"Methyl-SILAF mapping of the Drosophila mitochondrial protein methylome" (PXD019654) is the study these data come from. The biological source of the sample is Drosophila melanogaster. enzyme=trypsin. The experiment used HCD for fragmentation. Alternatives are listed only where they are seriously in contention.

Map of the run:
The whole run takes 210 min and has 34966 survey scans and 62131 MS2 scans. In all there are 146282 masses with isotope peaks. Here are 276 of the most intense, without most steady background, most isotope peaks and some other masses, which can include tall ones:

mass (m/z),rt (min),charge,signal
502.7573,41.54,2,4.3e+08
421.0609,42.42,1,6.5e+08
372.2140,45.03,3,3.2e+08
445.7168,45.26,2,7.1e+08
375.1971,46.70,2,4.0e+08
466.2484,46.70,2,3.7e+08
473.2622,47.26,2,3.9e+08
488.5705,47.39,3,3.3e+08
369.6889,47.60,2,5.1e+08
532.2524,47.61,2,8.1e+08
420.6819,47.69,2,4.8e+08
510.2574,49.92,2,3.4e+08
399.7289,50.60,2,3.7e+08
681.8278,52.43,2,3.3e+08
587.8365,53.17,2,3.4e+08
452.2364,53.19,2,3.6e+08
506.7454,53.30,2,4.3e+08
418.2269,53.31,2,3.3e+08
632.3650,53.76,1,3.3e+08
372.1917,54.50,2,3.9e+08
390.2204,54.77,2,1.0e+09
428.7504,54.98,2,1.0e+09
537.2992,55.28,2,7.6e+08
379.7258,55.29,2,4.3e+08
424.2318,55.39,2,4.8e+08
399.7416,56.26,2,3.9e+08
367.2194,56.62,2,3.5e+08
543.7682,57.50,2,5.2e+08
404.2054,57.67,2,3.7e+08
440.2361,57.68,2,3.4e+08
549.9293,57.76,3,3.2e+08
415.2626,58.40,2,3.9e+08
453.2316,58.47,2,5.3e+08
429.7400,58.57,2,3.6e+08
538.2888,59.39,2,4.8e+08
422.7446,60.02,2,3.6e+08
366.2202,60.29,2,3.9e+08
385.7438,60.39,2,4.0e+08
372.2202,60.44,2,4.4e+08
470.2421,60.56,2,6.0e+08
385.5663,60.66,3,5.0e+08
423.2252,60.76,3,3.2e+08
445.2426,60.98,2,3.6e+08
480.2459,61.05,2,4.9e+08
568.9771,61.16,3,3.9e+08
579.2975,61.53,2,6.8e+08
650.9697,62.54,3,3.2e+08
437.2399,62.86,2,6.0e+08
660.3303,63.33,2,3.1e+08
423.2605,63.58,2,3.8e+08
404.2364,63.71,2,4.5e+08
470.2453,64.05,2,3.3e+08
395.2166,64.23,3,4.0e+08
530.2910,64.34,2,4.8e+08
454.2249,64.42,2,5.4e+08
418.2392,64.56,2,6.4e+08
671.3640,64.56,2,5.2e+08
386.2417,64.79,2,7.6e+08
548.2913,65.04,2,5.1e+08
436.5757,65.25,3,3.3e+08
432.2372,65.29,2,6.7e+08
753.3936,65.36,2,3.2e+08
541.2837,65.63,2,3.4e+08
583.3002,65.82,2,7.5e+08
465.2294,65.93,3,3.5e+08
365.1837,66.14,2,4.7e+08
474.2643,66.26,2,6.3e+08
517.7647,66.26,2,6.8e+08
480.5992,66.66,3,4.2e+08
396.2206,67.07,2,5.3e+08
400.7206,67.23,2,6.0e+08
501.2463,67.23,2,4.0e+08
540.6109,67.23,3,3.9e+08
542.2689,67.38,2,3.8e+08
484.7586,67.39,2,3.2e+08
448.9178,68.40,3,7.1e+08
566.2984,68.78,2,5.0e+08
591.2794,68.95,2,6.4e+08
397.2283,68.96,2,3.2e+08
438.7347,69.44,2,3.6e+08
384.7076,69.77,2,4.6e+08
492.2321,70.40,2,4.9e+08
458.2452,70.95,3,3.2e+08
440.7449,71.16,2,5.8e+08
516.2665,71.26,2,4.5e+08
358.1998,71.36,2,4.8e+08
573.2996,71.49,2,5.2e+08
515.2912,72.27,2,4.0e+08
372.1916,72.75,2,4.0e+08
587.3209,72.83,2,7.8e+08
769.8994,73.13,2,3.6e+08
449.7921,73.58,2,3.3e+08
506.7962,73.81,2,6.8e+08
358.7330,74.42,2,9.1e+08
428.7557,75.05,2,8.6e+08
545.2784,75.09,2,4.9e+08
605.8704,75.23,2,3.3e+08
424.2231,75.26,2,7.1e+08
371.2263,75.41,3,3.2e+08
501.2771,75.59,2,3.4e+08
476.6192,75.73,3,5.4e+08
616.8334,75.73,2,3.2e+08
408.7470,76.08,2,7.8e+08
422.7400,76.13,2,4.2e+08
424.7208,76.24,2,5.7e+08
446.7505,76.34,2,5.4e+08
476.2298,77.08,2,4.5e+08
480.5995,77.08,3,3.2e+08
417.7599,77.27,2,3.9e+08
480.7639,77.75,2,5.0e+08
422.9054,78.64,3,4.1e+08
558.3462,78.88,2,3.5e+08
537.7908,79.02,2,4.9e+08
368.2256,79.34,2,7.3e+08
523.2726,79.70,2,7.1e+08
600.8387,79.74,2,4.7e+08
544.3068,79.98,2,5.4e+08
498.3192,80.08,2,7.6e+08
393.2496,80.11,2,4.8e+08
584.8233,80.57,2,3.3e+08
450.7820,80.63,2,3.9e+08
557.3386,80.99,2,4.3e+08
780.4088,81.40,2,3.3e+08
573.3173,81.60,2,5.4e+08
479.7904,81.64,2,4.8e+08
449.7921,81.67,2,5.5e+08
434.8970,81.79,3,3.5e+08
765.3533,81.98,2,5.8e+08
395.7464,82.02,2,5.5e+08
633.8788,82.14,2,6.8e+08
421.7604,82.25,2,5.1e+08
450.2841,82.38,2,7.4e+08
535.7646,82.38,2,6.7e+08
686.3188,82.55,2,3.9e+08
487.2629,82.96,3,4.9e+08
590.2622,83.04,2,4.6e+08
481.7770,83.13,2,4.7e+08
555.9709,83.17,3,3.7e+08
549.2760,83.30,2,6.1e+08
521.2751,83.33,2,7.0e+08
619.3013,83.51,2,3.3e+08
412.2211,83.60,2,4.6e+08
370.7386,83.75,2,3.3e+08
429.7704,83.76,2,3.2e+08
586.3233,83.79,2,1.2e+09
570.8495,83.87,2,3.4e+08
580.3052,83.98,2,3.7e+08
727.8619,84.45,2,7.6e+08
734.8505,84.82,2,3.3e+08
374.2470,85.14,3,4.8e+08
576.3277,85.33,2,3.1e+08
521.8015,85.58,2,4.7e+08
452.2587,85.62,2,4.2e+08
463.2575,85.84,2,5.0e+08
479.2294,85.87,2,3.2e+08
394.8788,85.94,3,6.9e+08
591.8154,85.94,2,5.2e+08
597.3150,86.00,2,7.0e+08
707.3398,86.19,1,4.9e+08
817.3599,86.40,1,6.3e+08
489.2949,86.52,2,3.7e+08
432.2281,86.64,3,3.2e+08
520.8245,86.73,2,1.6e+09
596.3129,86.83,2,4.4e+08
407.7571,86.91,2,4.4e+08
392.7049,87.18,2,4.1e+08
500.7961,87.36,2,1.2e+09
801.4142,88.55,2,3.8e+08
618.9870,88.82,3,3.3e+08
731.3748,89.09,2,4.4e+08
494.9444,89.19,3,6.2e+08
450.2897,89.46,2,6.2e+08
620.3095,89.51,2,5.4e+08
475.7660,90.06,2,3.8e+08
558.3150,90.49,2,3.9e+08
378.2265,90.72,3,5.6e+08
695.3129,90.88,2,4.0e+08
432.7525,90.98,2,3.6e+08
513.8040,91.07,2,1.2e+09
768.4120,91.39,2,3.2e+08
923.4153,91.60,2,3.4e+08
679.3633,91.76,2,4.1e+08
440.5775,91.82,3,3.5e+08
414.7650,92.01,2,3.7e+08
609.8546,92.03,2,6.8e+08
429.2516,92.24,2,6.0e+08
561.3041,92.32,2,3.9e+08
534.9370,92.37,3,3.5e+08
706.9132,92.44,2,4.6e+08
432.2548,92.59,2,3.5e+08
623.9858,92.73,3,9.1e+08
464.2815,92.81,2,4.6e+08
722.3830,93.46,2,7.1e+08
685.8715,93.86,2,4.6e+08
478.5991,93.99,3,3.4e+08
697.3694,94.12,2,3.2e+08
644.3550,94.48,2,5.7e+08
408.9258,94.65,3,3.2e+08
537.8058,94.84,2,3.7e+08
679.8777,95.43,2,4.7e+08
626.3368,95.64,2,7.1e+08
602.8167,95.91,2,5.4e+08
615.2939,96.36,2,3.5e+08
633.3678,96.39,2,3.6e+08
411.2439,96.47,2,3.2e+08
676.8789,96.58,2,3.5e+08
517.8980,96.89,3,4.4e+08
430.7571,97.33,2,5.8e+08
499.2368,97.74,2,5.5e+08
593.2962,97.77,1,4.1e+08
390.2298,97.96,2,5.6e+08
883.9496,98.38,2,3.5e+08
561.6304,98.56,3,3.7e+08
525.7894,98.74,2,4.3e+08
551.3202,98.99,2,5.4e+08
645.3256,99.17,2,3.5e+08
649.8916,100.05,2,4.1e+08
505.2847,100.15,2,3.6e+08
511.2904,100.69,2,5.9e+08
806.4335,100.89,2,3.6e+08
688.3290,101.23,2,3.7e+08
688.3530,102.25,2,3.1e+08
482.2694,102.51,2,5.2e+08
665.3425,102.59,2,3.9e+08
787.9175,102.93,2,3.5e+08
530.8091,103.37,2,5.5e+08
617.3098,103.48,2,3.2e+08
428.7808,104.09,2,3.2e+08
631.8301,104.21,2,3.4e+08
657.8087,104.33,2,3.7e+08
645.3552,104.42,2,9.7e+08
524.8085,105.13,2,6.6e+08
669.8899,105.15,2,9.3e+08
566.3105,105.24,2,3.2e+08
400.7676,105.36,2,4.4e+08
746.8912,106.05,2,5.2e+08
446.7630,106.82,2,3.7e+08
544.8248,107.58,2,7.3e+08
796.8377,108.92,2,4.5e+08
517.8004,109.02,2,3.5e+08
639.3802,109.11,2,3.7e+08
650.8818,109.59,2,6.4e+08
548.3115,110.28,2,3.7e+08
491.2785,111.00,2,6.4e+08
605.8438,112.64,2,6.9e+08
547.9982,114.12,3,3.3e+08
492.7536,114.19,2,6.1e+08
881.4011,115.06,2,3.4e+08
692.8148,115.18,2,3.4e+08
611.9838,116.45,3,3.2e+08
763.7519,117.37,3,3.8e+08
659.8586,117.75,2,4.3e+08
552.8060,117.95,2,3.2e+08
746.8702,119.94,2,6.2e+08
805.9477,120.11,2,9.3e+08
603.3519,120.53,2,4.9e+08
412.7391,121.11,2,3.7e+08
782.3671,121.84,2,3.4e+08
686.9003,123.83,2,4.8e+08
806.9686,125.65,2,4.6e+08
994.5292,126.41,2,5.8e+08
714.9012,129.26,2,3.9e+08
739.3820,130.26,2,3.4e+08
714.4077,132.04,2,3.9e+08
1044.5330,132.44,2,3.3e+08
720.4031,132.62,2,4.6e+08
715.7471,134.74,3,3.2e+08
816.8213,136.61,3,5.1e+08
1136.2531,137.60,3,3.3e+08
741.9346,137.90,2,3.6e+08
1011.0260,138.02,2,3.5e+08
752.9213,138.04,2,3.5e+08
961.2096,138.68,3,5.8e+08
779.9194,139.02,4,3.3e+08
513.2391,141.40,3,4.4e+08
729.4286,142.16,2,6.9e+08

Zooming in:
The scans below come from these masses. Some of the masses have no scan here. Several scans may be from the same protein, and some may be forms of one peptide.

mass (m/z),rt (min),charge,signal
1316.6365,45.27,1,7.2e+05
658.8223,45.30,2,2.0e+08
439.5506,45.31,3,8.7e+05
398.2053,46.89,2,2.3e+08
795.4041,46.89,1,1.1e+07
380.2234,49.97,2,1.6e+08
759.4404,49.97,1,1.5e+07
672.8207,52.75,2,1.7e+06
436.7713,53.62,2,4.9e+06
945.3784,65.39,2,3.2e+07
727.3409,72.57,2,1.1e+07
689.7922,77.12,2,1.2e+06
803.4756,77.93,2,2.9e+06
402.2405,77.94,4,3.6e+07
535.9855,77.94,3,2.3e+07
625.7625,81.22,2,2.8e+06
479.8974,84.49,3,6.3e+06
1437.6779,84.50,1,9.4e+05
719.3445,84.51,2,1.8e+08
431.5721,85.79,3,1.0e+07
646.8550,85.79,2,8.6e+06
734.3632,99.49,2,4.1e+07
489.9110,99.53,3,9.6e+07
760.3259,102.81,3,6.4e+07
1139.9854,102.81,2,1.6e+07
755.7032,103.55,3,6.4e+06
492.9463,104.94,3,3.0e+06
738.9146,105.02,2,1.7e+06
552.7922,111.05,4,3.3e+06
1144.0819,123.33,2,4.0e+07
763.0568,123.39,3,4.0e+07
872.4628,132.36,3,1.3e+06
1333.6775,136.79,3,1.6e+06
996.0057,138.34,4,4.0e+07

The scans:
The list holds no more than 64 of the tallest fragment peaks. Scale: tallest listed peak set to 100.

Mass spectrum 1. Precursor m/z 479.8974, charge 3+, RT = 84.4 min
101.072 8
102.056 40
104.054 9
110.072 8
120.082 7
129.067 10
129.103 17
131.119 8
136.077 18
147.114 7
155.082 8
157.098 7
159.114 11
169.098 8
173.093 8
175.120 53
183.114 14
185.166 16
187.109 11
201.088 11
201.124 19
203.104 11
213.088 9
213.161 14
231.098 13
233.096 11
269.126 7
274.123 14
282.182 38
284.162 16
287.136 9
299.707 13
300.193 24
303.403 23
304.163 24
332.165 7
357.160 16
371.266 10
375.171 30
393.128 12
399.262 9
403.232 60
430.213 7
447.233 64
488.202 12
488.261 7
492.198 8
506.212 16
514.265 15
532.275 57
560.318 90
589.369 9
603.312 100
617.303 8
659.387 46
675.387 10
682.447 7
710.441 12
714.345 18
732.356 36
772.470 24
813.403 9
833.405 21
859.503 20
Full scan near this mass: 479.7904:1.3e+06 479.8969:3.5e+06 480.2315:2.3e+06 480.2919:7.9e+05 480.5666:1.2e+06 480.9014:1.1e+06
Candidate: LC[+57.0215]TMVTEAEVER (confident)
Assigned peaks: 102.056 -> imm(E) | 104.054 -> imm(M) | 175.120 -> y1 | 274.123 -> b2 | 287.136 -> y2-NH3 | 304.163 -> y2 | 332.165 -> int TMV | 357.160 -> b3-H2O | 375.171 -> b3 | 393.128 -> int C[+57.0215]TM | 403.232 -> y3 | 488.202 -> b4-H2O | 492.198 -> int C[+57.0215]TMV | 506.212 -> b4 | 514.265 -> y4-H2O | 532.275 -> y4 | 603.312 -> y5 | 714.345 -> y6-H2O | 732.356 -> y6 | 833.405 -> y7

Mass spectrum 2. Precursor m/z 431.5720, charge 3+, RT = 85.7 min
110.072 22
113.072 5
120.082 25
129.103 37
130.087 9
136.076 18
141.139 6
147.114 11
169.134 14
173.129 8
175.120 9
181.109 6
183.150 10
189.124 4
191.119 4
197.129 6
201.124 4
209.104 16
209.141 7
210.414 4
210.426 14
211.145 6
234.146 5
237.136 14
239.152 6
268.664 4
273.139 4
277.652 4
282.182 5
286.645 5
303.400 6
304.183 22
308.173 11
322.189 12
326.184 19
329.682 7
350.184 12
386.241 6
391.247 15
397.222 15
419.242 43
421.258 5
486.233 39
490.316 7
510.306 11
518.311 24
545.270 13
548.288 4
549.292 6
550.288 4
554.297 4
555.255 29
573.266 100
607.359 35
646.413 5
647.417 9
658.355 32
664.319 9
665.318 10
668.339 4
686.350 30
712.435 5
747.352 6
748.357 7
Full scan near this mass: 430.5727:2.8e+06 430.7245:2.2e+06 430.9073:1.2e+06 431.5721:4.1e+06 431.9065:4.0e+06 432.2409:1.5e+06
Candidate: VRDDSLPLAHVA (confident)
Assigned peaks: 110.072 -> imm(H) | 189.124 -> y2 | 239.152 -> b2-NH3 | 282.182 -> int PLA | 304.183 -> y6^2+ | 308.173 -> y3-H2O | 322.189 -> int LAH | 326.184 -> y3 | 397.222 -> y4 | 419.242 -> int PLAH | 421.258 -> int LAHV | 486.233 -> b4 | 510.306 -> y5 | 518.311 -> int PLAHV | 545.270 -> a5 | 555.255 -> b5-H2O | 573.266 -> b5 | 607.359 -> y6 | 658.355 -> a6 | 668.339 -> b6-H2O | 686.350 -> b6

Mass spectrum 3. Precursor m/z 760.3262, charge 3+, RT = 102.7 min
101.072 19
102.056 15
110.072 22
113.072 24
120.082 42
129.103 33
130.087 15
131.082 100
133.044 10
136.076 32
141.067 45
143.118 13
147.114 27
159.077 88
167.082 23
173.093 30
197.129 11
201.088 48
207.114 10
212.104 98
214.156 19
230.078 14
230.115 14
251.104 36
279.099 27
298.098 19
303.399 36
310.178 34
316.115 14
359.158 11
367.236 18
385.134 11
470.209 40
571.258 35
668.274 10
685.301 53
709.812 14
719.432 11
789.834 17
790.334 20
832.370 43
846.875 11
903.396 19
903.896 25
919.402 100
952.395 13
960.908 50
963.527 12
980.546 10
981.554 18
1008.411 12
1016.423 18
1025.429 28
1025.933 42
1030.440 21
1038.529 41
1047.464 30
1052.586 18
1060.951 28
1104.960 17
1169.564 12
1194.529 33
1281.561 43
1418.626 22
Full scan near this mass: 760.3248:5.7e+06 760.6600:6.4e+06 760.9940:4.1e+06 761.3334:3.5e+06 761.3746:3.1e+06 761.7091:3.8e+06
Candidate: ASAEDNLC[+57.0215]HSFQSFNTC[+57.0215]YK (confident)
Assigned peaks: 101.072 -> imm(Q) | 102.056 -> imm(E) | 110.072 -> imm(H) | 120.082 -> imm(F) | 129.103 -> y1-H2O | 130.087 -> y1-NH3 | 131.082 -> a2 | 133.044 -> imm(C(cam)) | 136.076 -> imm(Y) | 141.067 -> b2-H2O | 147.114 -> y1 | 159.077 -> b2 | 173.093 -> int AE-CO | 201.088 -> int AE | 212.104 -> b3-H2O | 230.078 -> int DN | 230.115 -> b3 | 298.098 -> int C[+57.0215]H | 310.178 -> y2 | 316.115 -> int AED | 359.158 -> b4 | 470.209 -> y3 | 571.258 -> y4 | 668.274 -> y5-NH3 | 685.301 -> y5 | 709.812 -> y11^2+ | 789.834 -> y12^2+ | 790.334 -> y12^2+ iso1 | 832.370 -> y6 | 903.396 -> y14^2+ | 903.896 -> y14^2+ iso1 | 919.402 -> y7 | 952.395 -> y15-NH3^2+ | 960.908 -> y15^2+ | 1016.423 -> y16-H2O^2+ | 1025.429 -> y16^2+ | 1025.933 -> y16^2+ iso1 | 1030.440 -> y8-NH3 | 1047.464 -> y8 | 1060.951 -> y17^2+ | 1194.529 -> y9 | 1281.561 -> y10 | 1418.626 -> y11

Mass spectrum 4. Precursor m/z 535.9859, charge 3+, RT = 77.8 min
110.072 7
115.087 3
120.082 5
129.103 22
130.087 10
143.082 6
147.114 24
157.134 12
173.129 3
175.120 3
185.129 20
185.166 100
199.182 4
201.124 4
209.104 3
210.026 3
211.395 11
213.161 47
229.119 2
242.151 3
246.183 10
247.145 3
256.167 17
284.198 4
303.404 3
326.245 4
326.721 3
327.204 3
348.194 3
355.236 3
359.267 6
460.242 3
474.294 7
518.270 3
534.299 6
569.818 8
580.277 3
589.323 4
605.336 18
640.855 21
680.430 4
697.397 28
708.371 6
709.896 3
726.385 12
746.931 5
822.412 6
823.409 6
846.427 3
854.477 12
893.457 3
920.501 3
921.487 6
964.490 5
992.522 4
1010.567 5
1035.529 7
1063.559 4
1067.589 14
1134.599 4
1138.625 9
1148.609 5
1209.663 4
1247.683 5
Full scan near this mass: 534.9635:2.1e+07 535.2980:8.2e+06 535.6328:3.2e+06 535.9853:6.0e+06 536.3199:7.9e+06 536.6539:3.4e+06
Candidate: IVLAAAGGVKHDDLVK (confident)
Assigned peaks: 110.072 -> imm(H) | 115.087 -> int AA-CO | 129.103 -> y1-H2O | 130.087 -> y1-NH3 | 143.082 -> int AA | 147.114 -> y1 | 157.134 -> int LA-CO | 185.129 -> int LA | 185.166 -> a2 | 201.124 -> int DL-CO | 213.161 -> b2 | 229.119 -> int DL | 246.183 -> y2 | 256.167 -> int LAA | 284.198 -> int VLA | 326.245 -> b3 | 327.204 -> int LAAA | 355.236 -> int VLAA | 359.267 -> y3 | 474.294 -> y4 | 534.299 -> y10^2+ | 569.818 -> y11^2+ | 589.323 -> y5 | 605.336 -> y12^2+ | 640.855 -> y13^2+ | 697.397 -> y14^2+ | 708.371 -> y6-H2O | 726.385 -> y6 | 746.931 -> y15^2+ | 854.477 -> y7 | 1010.567 -> y9 | 1067.589 -> y10 | 1138.625 -> y11 | 1209.663 -> y12 | 1247.683 -> b13

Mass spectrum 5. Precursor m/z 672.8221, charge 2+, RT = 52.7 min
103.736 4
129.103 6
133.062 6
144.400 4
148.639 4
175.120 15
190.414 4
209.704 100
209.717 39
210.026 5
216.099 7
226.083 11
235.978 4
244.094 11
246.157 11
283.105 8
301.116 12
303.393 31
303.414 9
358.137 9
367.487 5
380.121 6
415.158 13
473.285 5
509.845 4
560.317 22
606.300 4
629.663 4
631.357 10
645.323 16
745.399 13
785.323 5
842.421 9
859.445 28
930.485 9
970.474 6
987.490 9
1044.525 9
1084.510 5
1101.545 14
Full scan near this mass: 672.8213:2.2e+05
Candidate: [+27.9949]-SQGGGANNASNLAR (probable)
Assigned peaks: 175.120 -> y1 | 216.099 -> a2 | 226.083 -> b2-H2O | 244.094 -> b2 | 246.157 -> y2 | 283.105 -> b3-H2O | 301.116 -> b3 | 358.137 -> b4 | 415.158 -> b5 | 473.285 -> y4 | 560.317 -> y5 | 606.300 -> y13-H2O^2+ | 631.357 -> y6 | 745.399 -> y7 | 785.323 -> b9 | 842.421 -> y8-NH3 | 859.445 -> y8 | 930.485 -> y9 | 970.474 -> y10-NH3 | 1044.525 -> y11 | 1084.510 -> y12-NH3 | 1101.545 -> y12

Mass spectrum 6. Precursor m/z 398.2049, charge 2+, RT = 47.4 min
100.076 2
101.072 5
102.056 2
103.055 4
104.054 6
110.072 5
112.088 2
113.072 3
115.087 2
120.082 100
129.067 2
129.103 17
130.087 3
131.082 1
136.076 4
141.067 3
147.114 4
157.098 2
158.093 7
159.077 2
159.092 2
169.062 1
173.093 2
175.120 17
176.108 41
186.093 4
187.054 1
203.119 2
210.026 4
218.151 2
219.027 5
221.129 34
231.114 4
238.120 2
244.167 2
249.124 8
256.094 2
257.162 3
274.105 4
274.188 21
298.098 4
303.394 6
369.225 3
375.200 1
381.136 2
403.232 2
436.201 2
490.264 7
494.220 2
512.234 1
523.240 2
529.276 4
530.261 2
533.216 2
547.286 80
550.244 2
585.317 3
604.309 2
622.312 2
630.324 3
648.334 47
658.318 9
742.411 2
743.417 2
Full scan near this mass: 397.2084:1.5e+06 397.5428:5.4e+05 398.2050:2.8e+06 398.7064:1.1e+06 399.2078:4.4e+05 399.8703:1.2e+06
Candidate: FTGSEVR (confident)
Assigned peaks: 102.056 -> imm(E) | 112.088 -> imm(R-NH3) | 120.082 -> imm(F) | 131.082 -> int TG-CO | 141.067 -> int TG-H2O | 158.093 -> y1-NH3 | 159.077 -> int TG | 175.120 -> y1 | 221.129 -> a2 | 231.114 -> b2-H2O | 249.124 -> b2 | 256.094 -> int GSE-H2O | 257.162 -> y2-NH3 | 274.105 -> int GSE | 274.188 -> y2 | 403.232 -> y3 | 490.264 -> y4 | 529.276 -> y5-H2O | 530.261 -> y5-NH3 | 547.286 -> y5 | 630.324 -> y6-H2O | 648.334 -> y6

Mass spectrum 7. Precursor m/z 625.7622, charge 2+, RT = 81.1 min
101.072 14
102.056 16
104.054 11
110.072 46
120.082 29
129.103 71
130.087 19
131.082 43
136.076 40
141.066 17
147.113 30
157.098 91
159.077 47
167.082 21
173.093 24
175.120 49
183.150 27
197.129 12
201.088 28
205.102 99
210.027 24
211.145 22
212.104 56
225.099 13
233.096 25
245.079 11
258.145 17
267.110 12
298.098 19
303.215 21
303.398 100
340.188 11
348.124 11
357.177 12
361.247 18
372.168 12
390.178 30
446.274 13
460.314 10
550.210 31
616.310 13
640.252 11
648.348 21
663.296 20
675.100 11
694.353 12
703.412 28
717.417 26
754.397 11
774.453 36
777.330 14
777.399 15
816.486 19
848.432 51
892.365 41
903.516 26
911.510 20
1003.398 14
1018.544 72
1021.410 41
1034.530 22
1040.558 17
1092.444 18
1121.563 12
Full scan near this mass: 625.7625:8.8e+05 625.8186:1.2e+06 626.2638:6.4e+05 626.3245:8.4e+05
Candidate: ASAEDNLC[+57.0215]HSF (confident)
Assigned peaks: 102.056 -> imm(E) | 110.072 -> imm(H) | 120.082 -> imm(F) | 131.082 -> a2 | 141.066 -> b2-H2O | 159.077 -> b2 | 212.104 -> b3-H2O | 372.168 -> y3-H2O | 390.178 -> y3 | 550.210 -> y4 | 663.296 -> y5 | 777.330 -> y6 | 892.365 -> y7 | 1003.398 -> y8-H2O | 1021.410 -> y8 | 1092.444 -> y9

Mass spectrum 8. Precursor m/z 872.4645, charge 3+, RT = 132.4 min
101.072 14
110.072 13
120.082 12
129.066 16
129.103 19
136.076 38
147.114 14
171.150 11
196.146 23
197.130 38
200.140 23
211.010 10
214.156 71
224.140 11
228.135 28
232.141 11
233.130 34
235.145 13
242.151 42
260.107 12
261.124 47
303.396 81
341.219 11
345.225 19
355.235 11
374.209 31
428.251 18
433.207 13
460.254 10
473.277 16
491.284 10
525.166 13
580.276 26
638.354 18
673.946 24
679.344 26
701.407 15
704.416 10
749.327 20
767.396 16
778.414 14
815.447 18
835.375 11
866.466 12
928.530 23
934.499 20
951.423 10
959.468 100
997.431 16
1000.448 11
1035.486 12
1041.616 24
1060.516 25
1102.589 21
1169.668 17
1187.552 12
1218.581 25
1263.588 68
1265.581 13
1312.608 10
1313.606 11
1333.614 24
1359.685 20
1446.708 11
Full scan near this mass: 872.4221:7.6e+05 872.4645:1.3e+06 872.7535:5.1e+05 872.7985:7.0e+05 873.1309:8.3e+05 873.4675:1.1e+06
Candidate: NLLKTNMLLQLDGTTPIC[+57.0215]EDIGR (confident)
Assigned peaks: 101.072 -> imm(Q) | 200.140 -> a2 | 228.135 -> b2 | 232.141 -> y2 | 341.219 -> b3 | 345.225 -> y3 | 355.235 -> int LLQ | 460.254 -> y4 | 749.327 -> y6 | 815.447 -> b7 | 928.530 -> b8 | 959.468 -> y8 | 1041.616 -> b9 | 1060.516 -> y9 | 1169.668 -> b10 | 1218.581 -> y11 | 1333.614 -> y12 | 1446.708 -> y13

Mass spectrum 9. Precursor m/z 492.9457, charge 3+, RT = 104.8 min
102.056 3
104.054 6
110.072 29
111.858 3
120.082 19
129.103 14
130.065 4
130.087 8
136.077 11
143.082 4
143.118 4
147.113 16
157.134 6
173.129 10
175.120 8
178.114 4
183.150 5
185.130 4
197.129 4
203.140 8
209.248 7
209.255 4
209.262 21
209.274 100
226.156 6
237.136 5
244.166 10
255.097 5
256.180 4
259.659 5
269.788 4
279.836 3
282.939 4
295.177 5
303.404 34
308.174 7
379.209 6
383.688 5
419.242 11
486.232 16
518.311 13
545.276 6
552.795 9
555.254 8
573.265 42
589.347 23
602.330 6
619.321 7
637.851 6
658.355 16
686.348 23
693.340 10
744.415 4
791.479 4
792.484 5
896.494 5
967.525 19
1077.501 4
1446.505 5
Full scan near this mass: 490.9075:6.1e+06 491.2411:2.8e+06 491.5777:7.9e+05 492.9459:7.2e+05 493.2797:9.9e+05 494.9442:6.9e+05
Relative to scan 2, the neutral mass is about 184.12 Da heavier. The peaks in common include that scan's b4, b5 and b6. Shifted by that mass: scan 2's y6 to 791.479 (y8 here).
Candidate: VRDDSLPLAHVAIA (confident)
Assigned peaks: 110.072 -> imm(H) | 185.130 -> y2-H2O | 203.140 -> y2 | 256.180 -> b2 | 308.174 -> int AHV | 379.209 -> int AHVA | 383.688 -> b7-NH3^2+ | 419.242 -> int PLAH | 486.232 -> b4 | 518.311 -> int PLAHV | 552.795 -> b10^2+ | 555.254 -> b5-H2O | 573.265 -> b5 | 589.347 -> int PLAHVA | 602.330 -> b11^2+ | 637.851 -> b12^2+ | 658.355 -> a6 | 686.348 -> b6 | 791.479 -> y8 | 896.494 -> b8 | 967.525 -> b9

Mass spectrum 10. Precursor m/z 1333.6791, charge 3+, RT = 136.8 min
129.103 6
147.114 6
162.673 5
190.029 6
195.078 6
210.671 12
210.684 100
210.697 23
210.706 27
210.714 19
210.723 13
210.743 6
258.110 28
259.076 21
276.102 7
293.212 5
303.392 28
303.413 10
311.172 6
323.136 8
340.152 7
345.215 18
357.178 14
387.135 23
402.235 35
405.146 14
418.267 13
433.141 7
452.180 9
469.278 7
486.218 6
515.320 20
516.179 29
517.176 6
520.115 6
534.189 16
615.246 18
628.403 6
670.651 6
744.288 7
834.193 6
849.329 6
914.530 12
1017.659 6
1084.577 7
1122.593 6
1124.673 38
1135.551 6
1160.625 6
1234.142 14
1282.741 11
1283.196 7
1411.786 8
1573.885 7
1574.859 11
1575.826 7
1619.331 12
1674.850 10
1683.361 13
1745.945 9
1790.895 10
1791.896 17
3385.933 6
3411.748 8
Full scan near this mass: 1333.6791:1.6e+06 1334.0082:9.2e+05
Candidate: EM[+15.9949]QEVESNLQEVVFDHLHATAYQ[+0.9840]GTPLGQTILGPTK picked at isotope +1 (likely); alternatively EM[+15.9949]QEVESN[+0.9840]LQEVVFDHLHATAYQGTPLGQTILGPTK picked at isotope +1 (unlikely); alternatively EM[+15.9949]QEVESNLQEVVFDHLHATAYQGTPLGQTILGPTK picked at isotope +2 (unlikely)
Deamidation and a 13C precursor both add about 1 Da.
Assigned peaks, taking the likeliest candidate: 129.103 -> y1-H2O | 147.114 -> y1 | 259.076 -> b2-H2O | 345.215 -> y3 | 357.178 -> int QEV | 387.135 -> b3-H2O | 402.235 -> y4 | 405.146 -> b3 | 486.218 -> int QEVE | 515.320 -> y5 | 516.179 -> b4-H2O | 534.189 -> b4 | 615.246 -> b5-H2O | 628.403 -> y6 | 744.288 -> b6-H2O | 849.329 -> b7 | 914.530 -> y9 | 1124.673 -> y11 | 1234.142 -> y23^2+ | 1282.741 -> y13 | 1411.786 -> y14 | 1574.859 -> y15 | 1674.850 -> y31-NH3^2+ | 1683.361 -> y31^2+

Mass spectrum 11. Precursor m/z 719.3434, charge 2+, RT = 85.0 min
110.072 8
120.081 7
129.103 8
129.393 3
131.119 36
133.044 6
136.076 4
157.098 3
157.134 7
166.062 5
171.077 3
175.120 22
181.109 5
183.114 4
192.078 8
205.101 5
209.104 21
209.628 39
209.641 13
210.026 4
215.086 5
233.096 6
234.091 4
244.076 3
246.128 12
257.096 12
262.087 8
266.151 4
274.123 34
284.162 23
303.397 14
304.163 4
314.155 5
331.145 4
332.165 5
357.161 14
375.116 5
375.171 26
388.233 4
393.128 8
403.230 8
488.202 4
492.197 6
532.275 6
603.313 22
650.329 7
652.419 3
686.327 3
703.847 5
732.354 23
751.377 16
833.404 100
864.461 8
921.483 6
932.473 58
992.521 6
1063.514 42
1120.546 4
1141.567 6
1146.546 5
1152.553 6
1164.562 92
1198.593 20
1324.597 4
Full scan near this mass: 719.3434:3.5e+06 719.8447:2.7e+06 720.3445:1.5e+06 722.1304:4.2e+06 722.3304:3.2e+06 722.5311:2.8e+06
The same neutral mass as scan 1, at another charge. Shared peaks include that scan's b3, y1, y2, y3, y4, y5, y6 and y7.
Candidate: LC[+57.0215]TMVTEAEVER (confident)
Assigned peaks: 133.044 -> imm(C(cam)) | 175.120 -> y1 | 205.101 -> int TM-CO | 215.086 -> int TM-H2O | 233.096 -> int TM | 234.091 -> int C[+57.0215]T-CO | 244.076 -> int C[+57.0215]T-H2O | 246.128 -> a2 | 262.087 -> int C[+57.0215]T | 274.123 -> b2 | 304.163 -> y2 | 314.155 -> int TMV-H2O | 332.165 -> int TMV | 357.161 -> b3-H2O | 375.116 -> int C[+57.0215]TM-H2O | 375.171 -> b3 | 393.128 -> int C[+57.0215]TM | 403.230 -> y3 | 488.202 -> b4-H2O | 492.197 -> int C[+57.0215]TMV | 532.275 -> y4 | 603.313 -> y5 | 732.354 -> y6 | 833.404 -> y7 | 932.473 -> y8 | 1063.514 -> y9 | 1146.546 -> y10-H2O | 1164.562 -> y10 | 1324.597 -> y11

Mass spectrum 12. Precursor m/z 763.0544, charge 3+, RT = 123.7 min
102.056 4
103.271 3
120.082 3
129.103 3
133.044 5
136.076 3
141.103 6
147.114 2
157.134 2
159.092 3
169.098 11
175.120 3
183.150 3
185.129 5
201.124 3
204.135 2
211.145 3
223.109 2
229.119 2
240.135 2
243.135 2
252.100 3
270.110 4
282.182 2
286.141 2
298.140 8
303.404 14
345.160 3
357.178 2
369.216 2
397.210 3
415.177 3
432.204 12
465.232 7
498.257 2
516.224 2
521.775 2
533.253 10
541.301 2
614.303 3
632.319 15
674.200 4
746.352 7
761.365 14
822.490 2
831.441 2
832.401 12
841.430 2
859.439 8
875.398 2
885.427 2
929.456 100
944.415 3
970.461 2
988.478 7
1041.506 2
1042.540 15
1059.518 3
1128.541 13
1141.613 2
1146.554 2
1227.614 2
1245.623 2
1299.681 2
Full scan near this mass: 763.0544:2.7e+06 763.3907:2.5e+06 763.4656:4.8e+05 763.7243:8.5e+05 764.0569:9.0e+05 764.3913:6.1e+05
Candidate: LAC[+57.0215]SSLGGLEASVLPAEVTPC[+57.0215]R (confident)
Assigned peaks: 102.056 -> imm(E) | 133.044 -> imm(C(cam)) | 141.103 -> int PA-CO | 157.134 -> a2 | 169.098 -> int PA | 175.120 -> y1 | 183.150 -> int LP-CO | 185.129 -> b2 | 201.124 -> int SL | 211.145 -> int LP | 229.119 -> int EV | 243.135 -> int LE | 282.182 -> int LPA | 298.140 -> int PAE | 345.160 -> b3 | 357.178 -> int GGLE | 397.210 -> int PAEV | 415.177 -> y3-NH3 | 432.204 -> y3 | 465.232 -> y8^2+ | 498.257 -> int PAEVT | 516.224 -> y4-NH3 | 521.775 -> y9^2+ | 533.253 -> y4 | 614.303 -> b6-H2O | 746.352 -> b8 | 761.365 -> y6 | 831.441 -> a9 | 832.401 -> y7 | 841.430 -> b9-H2O | 859.439 -> b9 | 929.456 -> y8 | 988.478 -> b10 | 1041.506 -> b11-H2O | 1042.540 -> y9 | 1059.518 -> b11 | 1128.541 -> b12-H2O | 1141.613 -> y10 | 1146.554 -> b12 | 1227.614 -> b13-H2O | 1245.623 -> b13 | 1299.681 -> y12

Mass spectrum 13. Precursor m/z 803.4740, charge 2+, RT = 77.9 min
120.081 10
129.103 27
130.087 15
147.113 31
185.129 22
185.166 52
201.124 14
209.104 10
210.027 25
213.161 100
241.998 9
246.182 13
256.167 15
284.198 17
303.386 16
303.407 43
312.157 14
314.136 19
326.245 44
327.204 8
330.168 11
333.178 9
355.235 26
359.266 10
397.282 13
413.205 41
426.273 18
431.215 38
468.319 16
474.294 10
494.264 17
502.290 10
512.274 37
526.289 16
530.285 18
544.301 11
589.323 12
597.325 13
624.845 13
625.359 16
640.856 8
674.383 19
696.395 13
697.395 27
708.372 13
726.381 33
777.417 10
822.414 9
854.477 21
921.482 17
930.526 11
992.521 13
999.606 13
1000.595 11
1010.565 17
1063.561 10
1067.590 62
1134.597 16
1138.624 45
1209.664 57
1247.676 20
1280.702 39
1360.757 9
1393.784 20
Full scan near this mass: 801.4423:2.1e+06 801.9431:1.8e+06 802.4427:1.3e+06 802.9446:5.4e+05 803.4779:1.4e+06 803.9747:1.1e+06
The same neutral mass as scan 4, at another charge and at about the same time. The peaks in common include scan 4's y6, y7, y9, y10, y11, y12, y13^2+ and y14^2+.
Candidate: IVLAAAGGVKHDDLVK (confident)
Assigned peaks: 129.103 -> y1-H2O | 130.087 -> y1-NH3 | 147.113 -> y1 | 185.129 -> int LA | 185.166 -> a2 | 213.161 -> b2 | 246.182 -> y2 | 256.167 -> int LAA | 284.198 -> int VLA | 326.245 -> b3 | 327.204 -> int LAAA | 355.235 -> int VLAA | 359.266 -> y3 | 397.282 -> b4 | 468.319 -> b5 | 474.294 -> y4 | 589.323 -> y5 | 640.856 -> y13^2+ | 697.395 -> y14^2+ | 708.372 -> y6-H2O | 726.381 -> y6 | 854.477 -> y7 | 999.606 -> b11-H2O | 1000.595 -> b11-NH3 | 1010.565 -> y9 | 1067.590 -> y10 | 1138.624 -> y11 | 1209.664 -> y12 | 1247.676 -> b13 | 1280.702 -> y13 | 1360.757 -> b14 | 1393.784 -> y14

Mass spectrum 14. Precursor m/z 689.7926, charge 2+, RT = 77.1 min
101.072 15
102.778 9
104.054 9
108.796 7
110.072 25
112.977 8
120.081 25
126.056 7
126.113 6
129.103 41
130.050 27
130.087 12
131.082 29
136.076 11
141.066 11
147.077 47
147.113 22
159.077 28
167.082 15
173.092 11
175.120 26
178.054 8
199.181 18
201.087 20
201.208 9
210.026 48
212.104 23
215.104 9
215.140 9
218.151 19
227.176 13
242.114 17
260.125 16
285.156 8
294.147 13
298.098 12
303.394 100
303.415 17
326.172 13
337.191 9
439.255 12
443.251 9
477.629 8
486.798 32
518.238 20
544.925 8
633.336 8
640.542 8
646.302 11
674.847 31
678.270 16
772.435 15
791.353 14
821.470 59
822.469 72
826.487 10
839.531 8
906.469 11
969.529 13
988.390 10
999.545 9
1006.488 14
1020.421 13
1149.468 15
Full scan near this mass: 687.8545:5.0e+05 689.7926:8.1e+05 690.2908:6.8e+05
Against scan 7, the neutral mass is about 128.06 Da heavier. The peaks in common include that scan's b2. Shifted by that mass: that scan's y3 to 518.238 (y4 here), y4 to 678.270 (y5 here), y5 to 791.353 (y6 here), y7 to 1020.421 (y8 here), y8 to 1149.468 (y9 here).
Candidate: ASAEDNLC[+57.0215]HSFQ (confident)
Assigned peaks: 101.072 -> imm(Q) | 110.072 -> imm(H) | 120.081 -> imm(F) | 130.050 -> y1-NH3 | 131.082 -> a2 | 141.066 -> b2-H2O | 147.077 -> y1 | 159.077 -> b2 | 212.104 -> b3-H2O | 294.147 -> y2 | 518.238 -> y4 | 678.270 -> y5 | 791.353 -> y6 | 1020.421 -> y8 | 1149.468 -> y9

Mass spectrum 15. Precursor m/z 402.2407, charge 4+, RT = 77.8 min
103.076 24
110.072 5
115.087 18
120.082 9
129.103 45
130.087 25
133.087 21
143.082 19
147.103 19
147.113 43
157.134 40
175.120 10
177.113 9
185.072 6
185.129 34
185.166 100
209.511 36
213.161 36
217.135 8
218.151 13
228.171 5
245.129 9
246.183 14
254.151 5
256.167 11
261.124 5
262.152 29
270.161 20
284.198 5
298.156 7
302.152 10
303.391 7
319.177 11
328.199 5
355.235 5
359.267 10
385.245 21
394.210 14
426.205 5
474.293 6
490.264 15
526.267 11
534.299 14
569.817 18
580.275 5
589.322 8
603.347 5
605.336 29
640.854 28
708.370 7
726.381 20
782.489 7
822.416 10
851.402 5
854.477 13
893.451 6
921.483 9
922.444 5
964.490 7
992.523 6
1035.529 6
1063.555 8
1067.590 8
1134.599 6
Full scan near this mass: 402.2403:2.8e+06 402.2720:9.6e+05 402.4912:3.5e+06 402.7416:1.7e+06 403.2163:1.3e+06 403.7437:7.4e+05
Same neutral mass as scan 13, at another charge and at about the same time. Recurring here: scan 13's y2, y3, y4, y5, y6, y7, y10 and y13^2+.
Candidate: IVLAAAGGVKHDDLVK (confident)
Assigned peaks: 110.072 -> imm(H) | 129.103 -> y1-H2O | 130.087 -> y1-NH3 | 147.113 -> y1 | 185.166 -> a2 | 213.161 -> b2 | 228.171 -> y2-H2O | 246.183 -> y2 | 256.167 -> int LAA | 284.198 -> int VLA | 355.235 -> int VLAA | 359.267 -> y3 | 474.293 -> y4 | 534.299 -> y10^2+ | 569.817 -> y11^2+ | 589.322 -> y5 | 605.336 -> y12^2+ | 640.854 -> y13^2+ | 708.370 -> y6-H2O | 726.381 -> y6 | 854.477 -> y7 | 1067.590 -> y10

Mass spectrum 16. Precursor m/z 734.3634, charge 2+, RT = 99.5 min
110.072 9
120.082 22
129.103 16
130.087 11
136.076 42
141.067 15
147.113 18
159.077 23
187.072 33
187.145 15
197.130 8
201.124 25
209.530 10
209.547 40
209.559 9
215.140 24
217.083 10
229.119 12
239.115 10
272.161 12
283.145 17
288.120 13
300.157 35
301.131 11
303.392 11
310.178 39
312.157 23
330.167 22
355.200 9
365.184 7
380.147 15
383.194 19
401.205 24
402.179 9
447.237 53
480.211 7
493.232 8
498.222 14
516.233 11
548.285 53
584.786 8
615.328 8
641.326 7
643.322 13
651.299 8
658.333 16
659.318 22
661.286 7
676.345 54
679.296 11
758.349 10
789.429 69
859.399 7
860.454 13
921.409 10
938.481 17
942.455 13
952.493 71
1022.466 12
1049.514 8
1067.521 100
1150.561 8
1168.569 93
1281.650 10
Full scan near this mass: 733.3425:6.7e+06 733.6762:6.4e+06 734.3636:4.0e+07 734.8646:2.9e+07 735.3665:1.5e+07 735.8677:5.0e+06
Candidate: ADLTDYIQTHYK (confident)
Assigned peaks: 110.072 -> imm(H) | 129.103 -> y1-H2O | 130.087 -> y1-NH3 | 136.076 -> imm(Y) | 147.113 -> y1 | 159.077 -> a2 | 187.072 -> b2 | 187.145 -> int LT-CO | 197.130 -> int LT-H2O | 201.124 -> int DL-CO | 215.140 -> int LT | 217.083 -> int TD | 229.119 -> int DL | 239.115 -> int TH | 272.161 -> a3 | 300.157 -> b3 | 301.131 -> int HY | 310.178 -> y2 | 312.157 -> int DLT-H2O | 330.167 -> int DLT | 380.147 -> int TDY | 383.194 -> b4-H2O | 401.205 -> b4 | 402.179 -> int THY | 447.237 -> y3 | 493.232 -> int LTDY | 498.222 -> b5-H2O | 516.233 -> b5 | 548.285 -> y4 | 584.786 -> y9^2+ | 641.326 -> y10^2+ | 651.299 -> a6 | 658.333 -> y5-H2O | 659.318 -> y5-NH3 | 661.286 -> b6-H2O | 676.345 -> y5 | 679.296 -> b6 | 789.429 -> y6 | 952.493 -> y7 | 1049.514 -> y8-H2O | 1067.521 -> y8 | 1150.561 -> y9-H2O | 1168.569 -> y9 | 1281.650 -> y10

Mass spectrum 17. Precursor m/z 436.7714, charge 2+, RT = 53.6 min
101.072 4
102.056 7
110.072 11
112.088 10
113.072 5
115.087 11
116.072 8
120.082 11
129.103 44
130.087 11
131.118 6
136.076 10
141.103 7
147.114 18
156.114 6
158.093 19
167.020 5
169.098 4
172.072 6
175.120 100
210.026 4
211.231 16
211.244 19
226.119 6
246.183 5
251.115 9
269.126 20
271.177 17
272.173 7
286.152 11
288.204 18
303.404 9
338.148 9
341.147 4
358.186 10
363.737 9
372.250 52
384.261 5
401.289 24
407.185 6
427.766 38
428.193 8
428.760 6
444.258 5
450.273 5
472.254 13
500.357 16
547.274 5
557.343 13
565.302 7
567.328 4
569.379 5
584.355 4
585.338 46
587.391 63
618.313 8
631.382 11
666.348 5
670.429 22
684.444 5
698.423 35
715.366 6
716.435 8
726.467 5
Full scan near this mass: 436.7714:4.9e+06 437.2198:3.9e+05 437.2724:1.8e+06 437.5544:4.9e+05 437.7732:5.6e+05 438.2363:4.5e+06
Candidate: ERSVILR (confident)
Assigned peaks: 102.056 -> a1 | 112.088 -> imm(R-NH3) | 158.093 -> y1-NH3 | 175.120 -> y1 | 269.126 -> b2-NH3 | 271.177 -> y2-NH3 | 286.152 -> b2 | 288.204 -> y2 | 363.737 -> y6-NH3^2+ | 372.250 -> y6^2+ | 384.261 -> y3-NH3 | 401.289 -> y3 | 427.766 -> prec-H2O^2+ | 444.258 -> a4 | 472.254 -> b4 | 500.357 -> y4 | 557.343 -> a5 | 567.328 -> b5-H2O | 569.379 -> y5-H2O | 585.338 -> b5 | 587.391 -> y5 | 670.429 -> a6 | 698.423 -> b6 | 726.467 -> y6-NH3

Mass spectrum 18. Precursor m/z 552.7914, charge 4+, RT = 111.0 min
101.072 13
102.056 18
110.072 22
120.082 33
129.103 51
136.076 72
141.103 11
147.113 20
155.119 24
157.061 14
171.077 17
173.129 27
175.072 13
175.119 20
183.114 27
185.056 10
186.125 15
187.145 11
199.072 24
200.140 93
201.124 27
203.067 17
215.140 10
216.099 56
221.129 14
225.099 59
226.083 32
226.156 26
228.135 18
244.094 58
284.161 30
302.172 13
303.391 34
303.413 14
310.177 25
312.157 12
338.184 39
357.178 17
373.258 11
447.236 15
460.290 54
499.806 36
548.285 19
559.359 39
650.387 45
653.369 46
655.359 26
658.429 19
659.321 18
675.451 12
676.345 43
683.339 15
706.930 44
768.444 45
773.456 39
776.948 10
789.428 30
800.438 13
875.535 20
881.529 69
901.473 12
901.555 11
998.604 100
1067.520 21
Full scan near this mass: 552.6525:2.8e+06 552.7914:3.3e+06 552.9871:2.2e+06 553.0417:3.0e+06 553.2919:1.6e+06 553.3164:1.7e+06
Compared with scan 16, the neutral mass is about 740.42 Da heavier. Shared peaks include that scan's y1, y2, y3, y4, y5, y6 and y8.
Candidate: NIQSIGKADLTDYIQTHYK (probable)
Assigned peaks: 101.072 -> imm(Q) | 110.072 -> imm(H) | 129.103 -> y1-H2O | 136.076 -> imm(Y) | 147.113 -> y1 | 200.140 -> a2 | 228.135 -> b2 | 310.177 -> y2 | 338.184 -> b3-H2O | 447.236 -> y3 | 548.285 -> y4 | 659.321 -> y5-NH3 | 676.345 -> y5 | 789.428 -> y6 | 1067.520 -> y8
Likely also present: NELSTLPKDVVSVVR/3 at m/z 552.65, with 175.119 -> y1 | 244.094 -> b2 | 357.178 -> b3 | 373.258 -> y3 | 460.290 -> y4 | 559.359 -> y5 | 658.429 -> y6 | 773.456 -> y7 | 901.555 -> y8 | 998.604 -> y9

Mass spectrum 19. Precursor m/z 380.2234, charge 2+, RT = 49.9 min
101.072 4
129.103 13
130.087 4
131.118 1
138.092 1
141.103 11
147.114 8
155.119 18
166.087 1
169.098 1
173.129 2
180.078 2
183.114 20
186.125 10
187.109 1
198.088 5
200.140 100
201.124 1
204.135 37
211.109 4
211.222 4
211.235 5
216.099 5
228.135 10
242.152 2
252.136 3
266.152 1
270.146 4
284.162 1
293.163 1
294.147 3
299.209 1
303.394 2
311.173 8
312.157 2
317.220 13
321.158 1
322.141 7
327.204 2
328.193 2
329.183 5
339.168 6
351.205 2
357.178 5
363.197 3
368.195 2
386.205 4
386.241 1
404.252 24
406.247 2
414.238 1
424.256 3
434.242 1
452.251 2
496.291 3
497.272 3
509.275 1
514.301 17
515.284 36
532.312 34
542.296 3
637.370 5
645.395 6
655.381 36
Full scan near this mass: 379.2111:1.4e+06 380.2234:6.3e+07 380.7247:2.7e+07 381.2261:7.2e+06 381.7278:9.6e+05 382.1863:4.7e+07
Candidate: NIQSIGK (confident)
Assigned peaks: 101.072 -> imm(Q) | 129.103 -> y1-H2O | 130.087 -> y1-NH3 | 147.114 -> y1 | 173.129 -> int SI-CO | 183.114 -> int SI-H2O | 186.125 -> y2-H2O | 187.109 -> y2-NH3 | 198.088 -> int QS-H2O | 200.140 -> a2 | 201.124 -> int SI | 204.135 -> y2 | 211.109 -> b2-NH3 | 216.099 -> int QS | 228.135 -> b2 | 242.152 -> int IQ | 299.209 -> y3-H2O | 311.173 -> int IQS-H2O | 317.220 -> y3 | 329.183 -> int IQS | 339.168 -> b3-NH3 | 386.205 -> int QSIG | 386.241 -> y4-H2O | 404.252 -> y4 | 514.301 -> y5-H2O | 515.284 -> y5-NH3 | 532.312 -> y5 | 645.395 -> y6

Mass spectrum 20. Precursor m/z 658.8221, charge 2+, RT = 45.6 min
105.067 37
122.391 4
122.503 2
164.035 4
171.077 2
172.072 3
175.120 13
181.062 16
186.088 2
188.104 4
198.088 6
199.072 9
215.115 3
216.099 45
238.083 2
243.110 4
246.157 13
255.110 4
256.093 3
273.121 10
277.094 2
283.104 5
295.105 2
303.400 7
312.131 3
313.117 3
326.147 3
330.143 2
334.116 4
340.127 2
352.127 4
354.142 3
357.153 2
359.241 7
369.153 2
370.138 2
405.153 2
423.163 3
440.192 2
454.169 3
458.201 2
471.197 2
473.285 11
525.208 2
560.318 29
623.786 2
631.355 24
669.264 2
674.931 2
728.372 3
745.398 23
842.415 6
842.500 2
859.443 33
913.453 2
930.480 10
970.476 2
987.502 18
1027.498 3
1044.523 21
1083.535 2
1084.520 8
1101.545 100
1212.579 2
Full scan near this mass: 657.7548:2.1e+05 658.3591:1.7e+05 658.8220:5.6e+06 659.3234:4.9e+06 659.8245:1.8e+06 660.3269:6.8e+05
Compared with scan 5, the neutral mass is about 28.00 Da lighter. Recurring here: that scan's y4, y5, y6, y7, y8, y9, y11 and y12. Moved by the same mass: that scan's b2 to 216.099, b3 to 273.121, b4 to 330.143.
Candidate: SQGGGANNASNLAR (confident)
Assigned peaks: 172.072 -> int GGG | 175.120 -> y1 | 186.088 -> int QG | 188.104 -> a2 | 198.088 -> b2-H2O | 199.072 -> b2-NH3 | 216.099 -> b2 | 243.110 -> int QGG | 246.157 -> y2 | 255.110 -> b3-H2O | 256.093 -> b3-NH3 | 273.121 -> b3 | 312.131 -> b4-H2O | 313.117 -> b4-NH3 | 330.143 -> b4 | 357.153 -> int GANN | 359.241 -> y3 | 369.153 -> b5-H2O | 370.138 -> b5-NH3 | 440.192 -> b6-H2O | 458.201 -> b6 | 473.285 -> y4 | 560.318 -> y5 | 631.355 -> y6 | 669.264 -> b8-NH3 | 728.372 -> y7-NH3 | 745.398 -> y7 | 842.415 -> y8-NH3 | 859.443 -> y8 | 913.453 -> y9-NH3 | 930.480 -> y9 | 970.476 -> y10-NH3 | 987.502 -> y10 | 1027.498 -> y11-NH3 | 1044.523 -> y11 | 1083.535 -> y12-H2O | 1084.520 -> y12-NH3 | 1101.545 -> y12 | 1212.579 -> y13-NH3

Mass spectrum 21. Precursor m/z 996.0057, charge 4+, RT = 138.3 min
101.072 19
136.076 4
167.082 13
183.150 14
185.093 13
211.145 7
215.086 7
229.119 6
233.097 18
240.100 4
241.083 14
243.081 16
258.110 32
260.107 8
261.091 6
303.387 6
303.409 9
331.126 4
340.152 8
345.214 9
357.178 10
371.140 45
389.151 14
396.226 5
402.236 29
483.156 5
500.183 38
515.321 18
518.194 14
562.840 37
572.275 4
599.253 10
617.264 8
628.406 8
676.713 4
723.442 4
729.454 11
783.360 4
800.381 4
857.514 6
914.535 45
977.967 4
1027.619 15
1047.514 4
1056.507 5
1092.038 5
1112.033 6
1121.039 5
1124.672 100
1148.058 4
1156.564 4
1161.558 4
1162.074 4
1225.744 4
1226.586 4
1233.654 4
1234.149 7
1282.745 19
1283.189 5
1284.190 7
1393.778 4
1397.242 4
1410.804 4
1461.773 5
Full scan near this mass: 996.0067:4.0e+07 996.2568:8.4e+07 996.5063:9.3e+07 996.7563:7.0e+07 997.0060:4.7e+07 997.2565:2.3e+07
Candidate: EMQEVESNLQEVVFDHLHATAYQGTPLGQTILGPTK (confident)
Assigned peaks: 101.072 -> imm(Q) | 136.076 -> imm(Y) | 183.150 -> int PL-CO | 211.145 -> int PL | 229.119 -> int EV | 233.097 -> a2 | 240.100 -> int QE-H2O | 243.081 -> b2-H2O | 258.110 -> int QE | 260.107 -> int MQ | 261.091 -> b2 | 331.126 -> int ESN | 345.214 -> y3 | 357.178 -> int QEV | 371.140 -> b3-H2O | 389.151 -> b3 | 396.226 -> int PLGQ | 402.236 -> y4 | 500.183 -> b4-H2O | 515.321 -> y5 | 518.194 -> b4 | 562.840 -> y11^2+ | 599.253 -> b5-H2O | 617.264 -> b5 | 628.406 -> y6 | 729.454 -> y7 | 857.514 -> y8 | 914.535 -> y9 | 1027.619 -> y10 | 1124.672 -> y11 | 1233.654 -> y23^2+ | 1234.149 -> y23^2+ iso1 | 1282.745 -> y13 | 1283.189 -> y24^2+ | 1393.778 -> y14-NH3 | 1397.242 -> y26^2+ | 1410.804 -> y14

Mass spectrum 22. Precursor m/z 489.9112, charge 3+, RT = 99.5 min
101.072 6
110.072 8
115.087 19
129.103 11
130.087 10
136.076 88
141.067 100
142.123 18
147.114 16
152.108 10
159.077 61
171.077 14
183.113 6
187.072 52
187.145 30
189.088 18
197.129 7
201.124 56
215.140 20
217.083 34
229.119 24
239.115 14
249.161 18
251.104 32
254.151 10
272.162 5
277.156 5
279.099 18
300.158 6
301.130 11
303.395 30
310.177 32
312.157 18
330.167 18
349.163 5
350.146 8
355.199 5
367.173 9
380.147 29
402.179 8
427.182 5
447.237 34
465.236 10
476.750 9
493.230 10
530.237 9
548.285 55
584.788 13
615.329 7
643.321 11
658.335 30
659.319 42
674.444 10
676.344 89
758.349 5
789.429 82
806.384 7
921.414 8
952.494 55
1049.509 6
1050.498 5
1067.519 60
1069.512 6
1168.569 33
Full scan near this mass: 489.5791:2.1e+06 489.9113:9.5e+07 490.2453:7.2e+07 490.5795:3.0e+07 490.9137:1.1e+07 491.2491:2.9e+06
Same neutral mass as scan 16, at another charge and at about the same time. Recurring here: that scan's y3, y4, y5, y6, y7, y8, y9 and y9^2+.
Candidate: ADLTDYIQTHYK (confident)
Assigned peaks: 101.072 -> imm(Q) | 110.072 -> imm(H) | 129.103 -> y1-H2O | 130.087 -> y1-NH3 | 136.076 -> imm(Y) | 147.114 -> y1 | 159.077 -> a2 | 187.072 -> b2 | 187.145 -> int LT-CO | 189.088 -> int TD-CO | 197.129 -> int LT-H2O | 201.124 -> int DL-CO | 215.140 -> int LT | 217.083 -> int TD | 229.119 -> int DL | 239.115 -> int TH | 249.161 -> int YI-CO | 251.104 -> int DY-CO | 272.162 -> a3 | 277.156 -> int YI | 279.099 -> int DY | 300.158 -> b3 | 301.130 -> int HY | 310.177 -> y2 | 312.157 -> int DLT-H2O | 330.167 -> int DLT | 349.163 -> int QTH-H2O | 367.173 -> int QTH | 380.147 -> int TDY | 402.179 -> int THY | 447.237 -> y3 | 476.750 -> y7^2+ | 493.230 -> int LTDY | 530.237 -> int QTHY | 548.285 -> y4 | 584.788 -> y9^2+ | 658.335 -> y5-H2O | 659.319 -> y5-NH3 | 676.344 -> y5 | 789.429 -> y6 | 952.494 -> y7 | 1049.509 -> y8-H2O | 1050.498 -> y8-NH3 | 1067.519 -> y8 | 1168.569 -> y9

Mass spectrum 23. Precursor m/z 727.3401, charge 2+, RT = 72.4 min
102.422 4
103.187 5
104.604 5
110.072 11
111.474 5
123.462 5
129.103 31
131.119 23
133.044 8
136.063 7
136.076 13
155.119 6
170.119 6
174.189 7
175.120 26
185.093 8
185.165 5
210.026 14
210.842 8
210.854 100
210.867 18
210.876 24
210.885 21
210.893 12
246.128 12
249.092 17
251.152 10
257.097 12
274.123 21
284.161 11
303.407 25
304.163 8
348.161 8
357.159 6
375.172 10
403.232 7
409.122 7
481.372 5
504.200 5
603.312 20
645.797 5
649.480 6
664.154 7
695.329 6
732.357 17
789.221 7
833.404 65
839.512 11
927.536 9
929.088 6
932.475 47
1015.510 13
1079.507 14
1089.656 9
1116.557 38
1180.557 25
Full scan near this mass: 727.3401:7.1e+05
Against scan 11, the neutral mass is about 15.99 Da heavier. Recurring here: scan 11's b3, y1, y2, y3, y5, y6, y7 and y8. Shifted by that mass: scan 11's y9 to 1079.507, y10 to 1180.557.
Candidate: LC[+57.0215]TM[+15.9949]VTEAEVER (confident)
Assigned peaks: 133.044 -> imm(C(cam)) | 175.120 -> y1 | 246.128 -> a2 | 274.123 -> b2 | 304.163 -> y2 | 348.161 -> int TM[+15.9949]V | 357.159 -> b3-H2O | 375.172 -> b3 | 403.232 -> y3 | 409.122 -> int C[+57.0215]TM[+15.9949] | 504.200 -> b4-H2O | 603.312 -> y5 | 732.357 -> y6 | 833.404 -> y7 | 932.475 -> y8 | 1015.510 -> y9-CH4SO | 1079.507 -> y9 | 1116.557 -> y10-CH4SO | 1180.557 -> y10

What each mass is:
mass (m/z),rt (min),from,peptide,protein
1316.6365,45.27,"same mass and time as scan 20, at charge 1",SQGGGANNASNLAR,UQCR-C1
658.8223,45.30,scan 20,SQGGGANNASNLAR,UQCR-C1
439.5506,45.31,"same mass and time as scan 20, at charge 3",SQGGGANNASNLAR,UQCR-C1
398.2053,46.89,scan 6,FTGSEVR,UQCR-C1
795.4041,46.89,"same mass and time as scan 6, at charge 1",FTGSEVR,UQCR-C1
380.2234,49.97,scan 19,NIQSIGK,UQCR-C1
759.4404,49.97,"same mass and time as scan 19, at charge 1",NIQSIGK,UQCR-C1
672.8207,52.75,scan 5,[+27.9949]-SQGGGANNASNLAR,UQCR-C1
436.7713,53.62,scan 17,ERSVILR,UQCR-C1
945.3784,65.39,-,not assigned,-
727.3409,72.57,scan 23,LC[+57.0215]TM[+15.9949]VTEAEVER,UQCR-C1
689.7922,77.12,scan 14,ASAEDNLC[+57.0215]HSFQ,UQCR-C1
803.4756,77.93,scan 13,IVLAAAGGVKHDDLVK,UQCR-C1
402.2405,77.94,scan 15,IVLAAAGGVKHDDLVK,UQCR-C1
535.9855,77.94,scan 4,IVLAAAGGVKHDDLVK,UQCR-C1
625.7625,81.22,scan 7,ASAEDNLC[+57.0215]HSF,UQCR-C1
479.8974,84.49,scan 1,LC[+57.0215]TMVTEAEVER,UQCR-C1
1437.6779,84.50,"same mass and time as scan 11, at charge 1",LC[+57.0215]TMVTEAEVER,UQCR-C1
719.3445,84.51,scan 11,LC[+57.0215]TMVTEAEVER,UQCR-C1
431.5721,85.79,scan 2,VRDDSLPLAHVA,UQCR-C1
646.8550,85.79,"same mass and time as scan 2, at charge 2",VRDDSLPLAHVA,UQCR-C1
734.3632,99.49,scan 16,ADLTDYIQTHYK,UQCR-C1
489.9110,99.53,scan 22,ADLTDYIQTHYK,UQCR-C1
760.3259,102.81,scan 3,ASAEDNLC[+57.0215]HSFQSFNTC[+57.0215]YK,UQCR-C1
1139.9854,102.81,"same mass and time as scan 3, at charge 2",ASAEDNLC[+57.0215]HSFQSFNTC[+57.0215]YK,UQCR-C1
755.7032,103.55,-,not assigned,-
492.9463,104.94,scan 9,VRDDSLPLAHVAIA,UQCR-C1
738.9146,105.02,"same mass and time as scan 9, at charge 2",VRDDSLPLAHVAIA,UQCR-C1
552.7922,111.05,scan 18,NIQSIGKADLTDYIQTHYK,UQCR-C1
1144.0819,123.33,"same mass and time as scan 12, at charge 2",LAC[+57.0215]SSLGGLEASVLPAEVTPC[+57.0215]R,UQCR-C1
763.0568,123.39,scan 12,LAC[+57.0215]SSLGGLEASVLPAEVTPC[+57.0215]R,UQCR-C1
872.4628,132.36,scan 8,NLLKTNMLLQLDGTTPIC[+57.0215]EDIGR,UQCR-C1
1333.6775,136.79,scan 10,EM[+15.9949]QEVESNLQEVVFDHLHATAYQ[+0.9840]GTPLGQTILGPTK picked at isotope +1 (uncertain),UQCR-C1
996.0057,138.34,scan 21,EMQEVESNLQEVVFDHLHATAYQGTPLGQTILGPTK,UQCR-C1

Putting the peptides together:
- Scans 1, 2, 3, 4, 5, 6, 7, 8, 9, 10, 11, 12, 13, 14, 15, 16, 17, 18, 19, 20, 21, 22 and 23: 16 peptides of Mitochondrial-processing peptidase subunit beta (UQCR-C1, Q9VFF0). These scans cover residues 157-218, 222-280, 307-339, 369-380 and 383-405 of its 470 residues.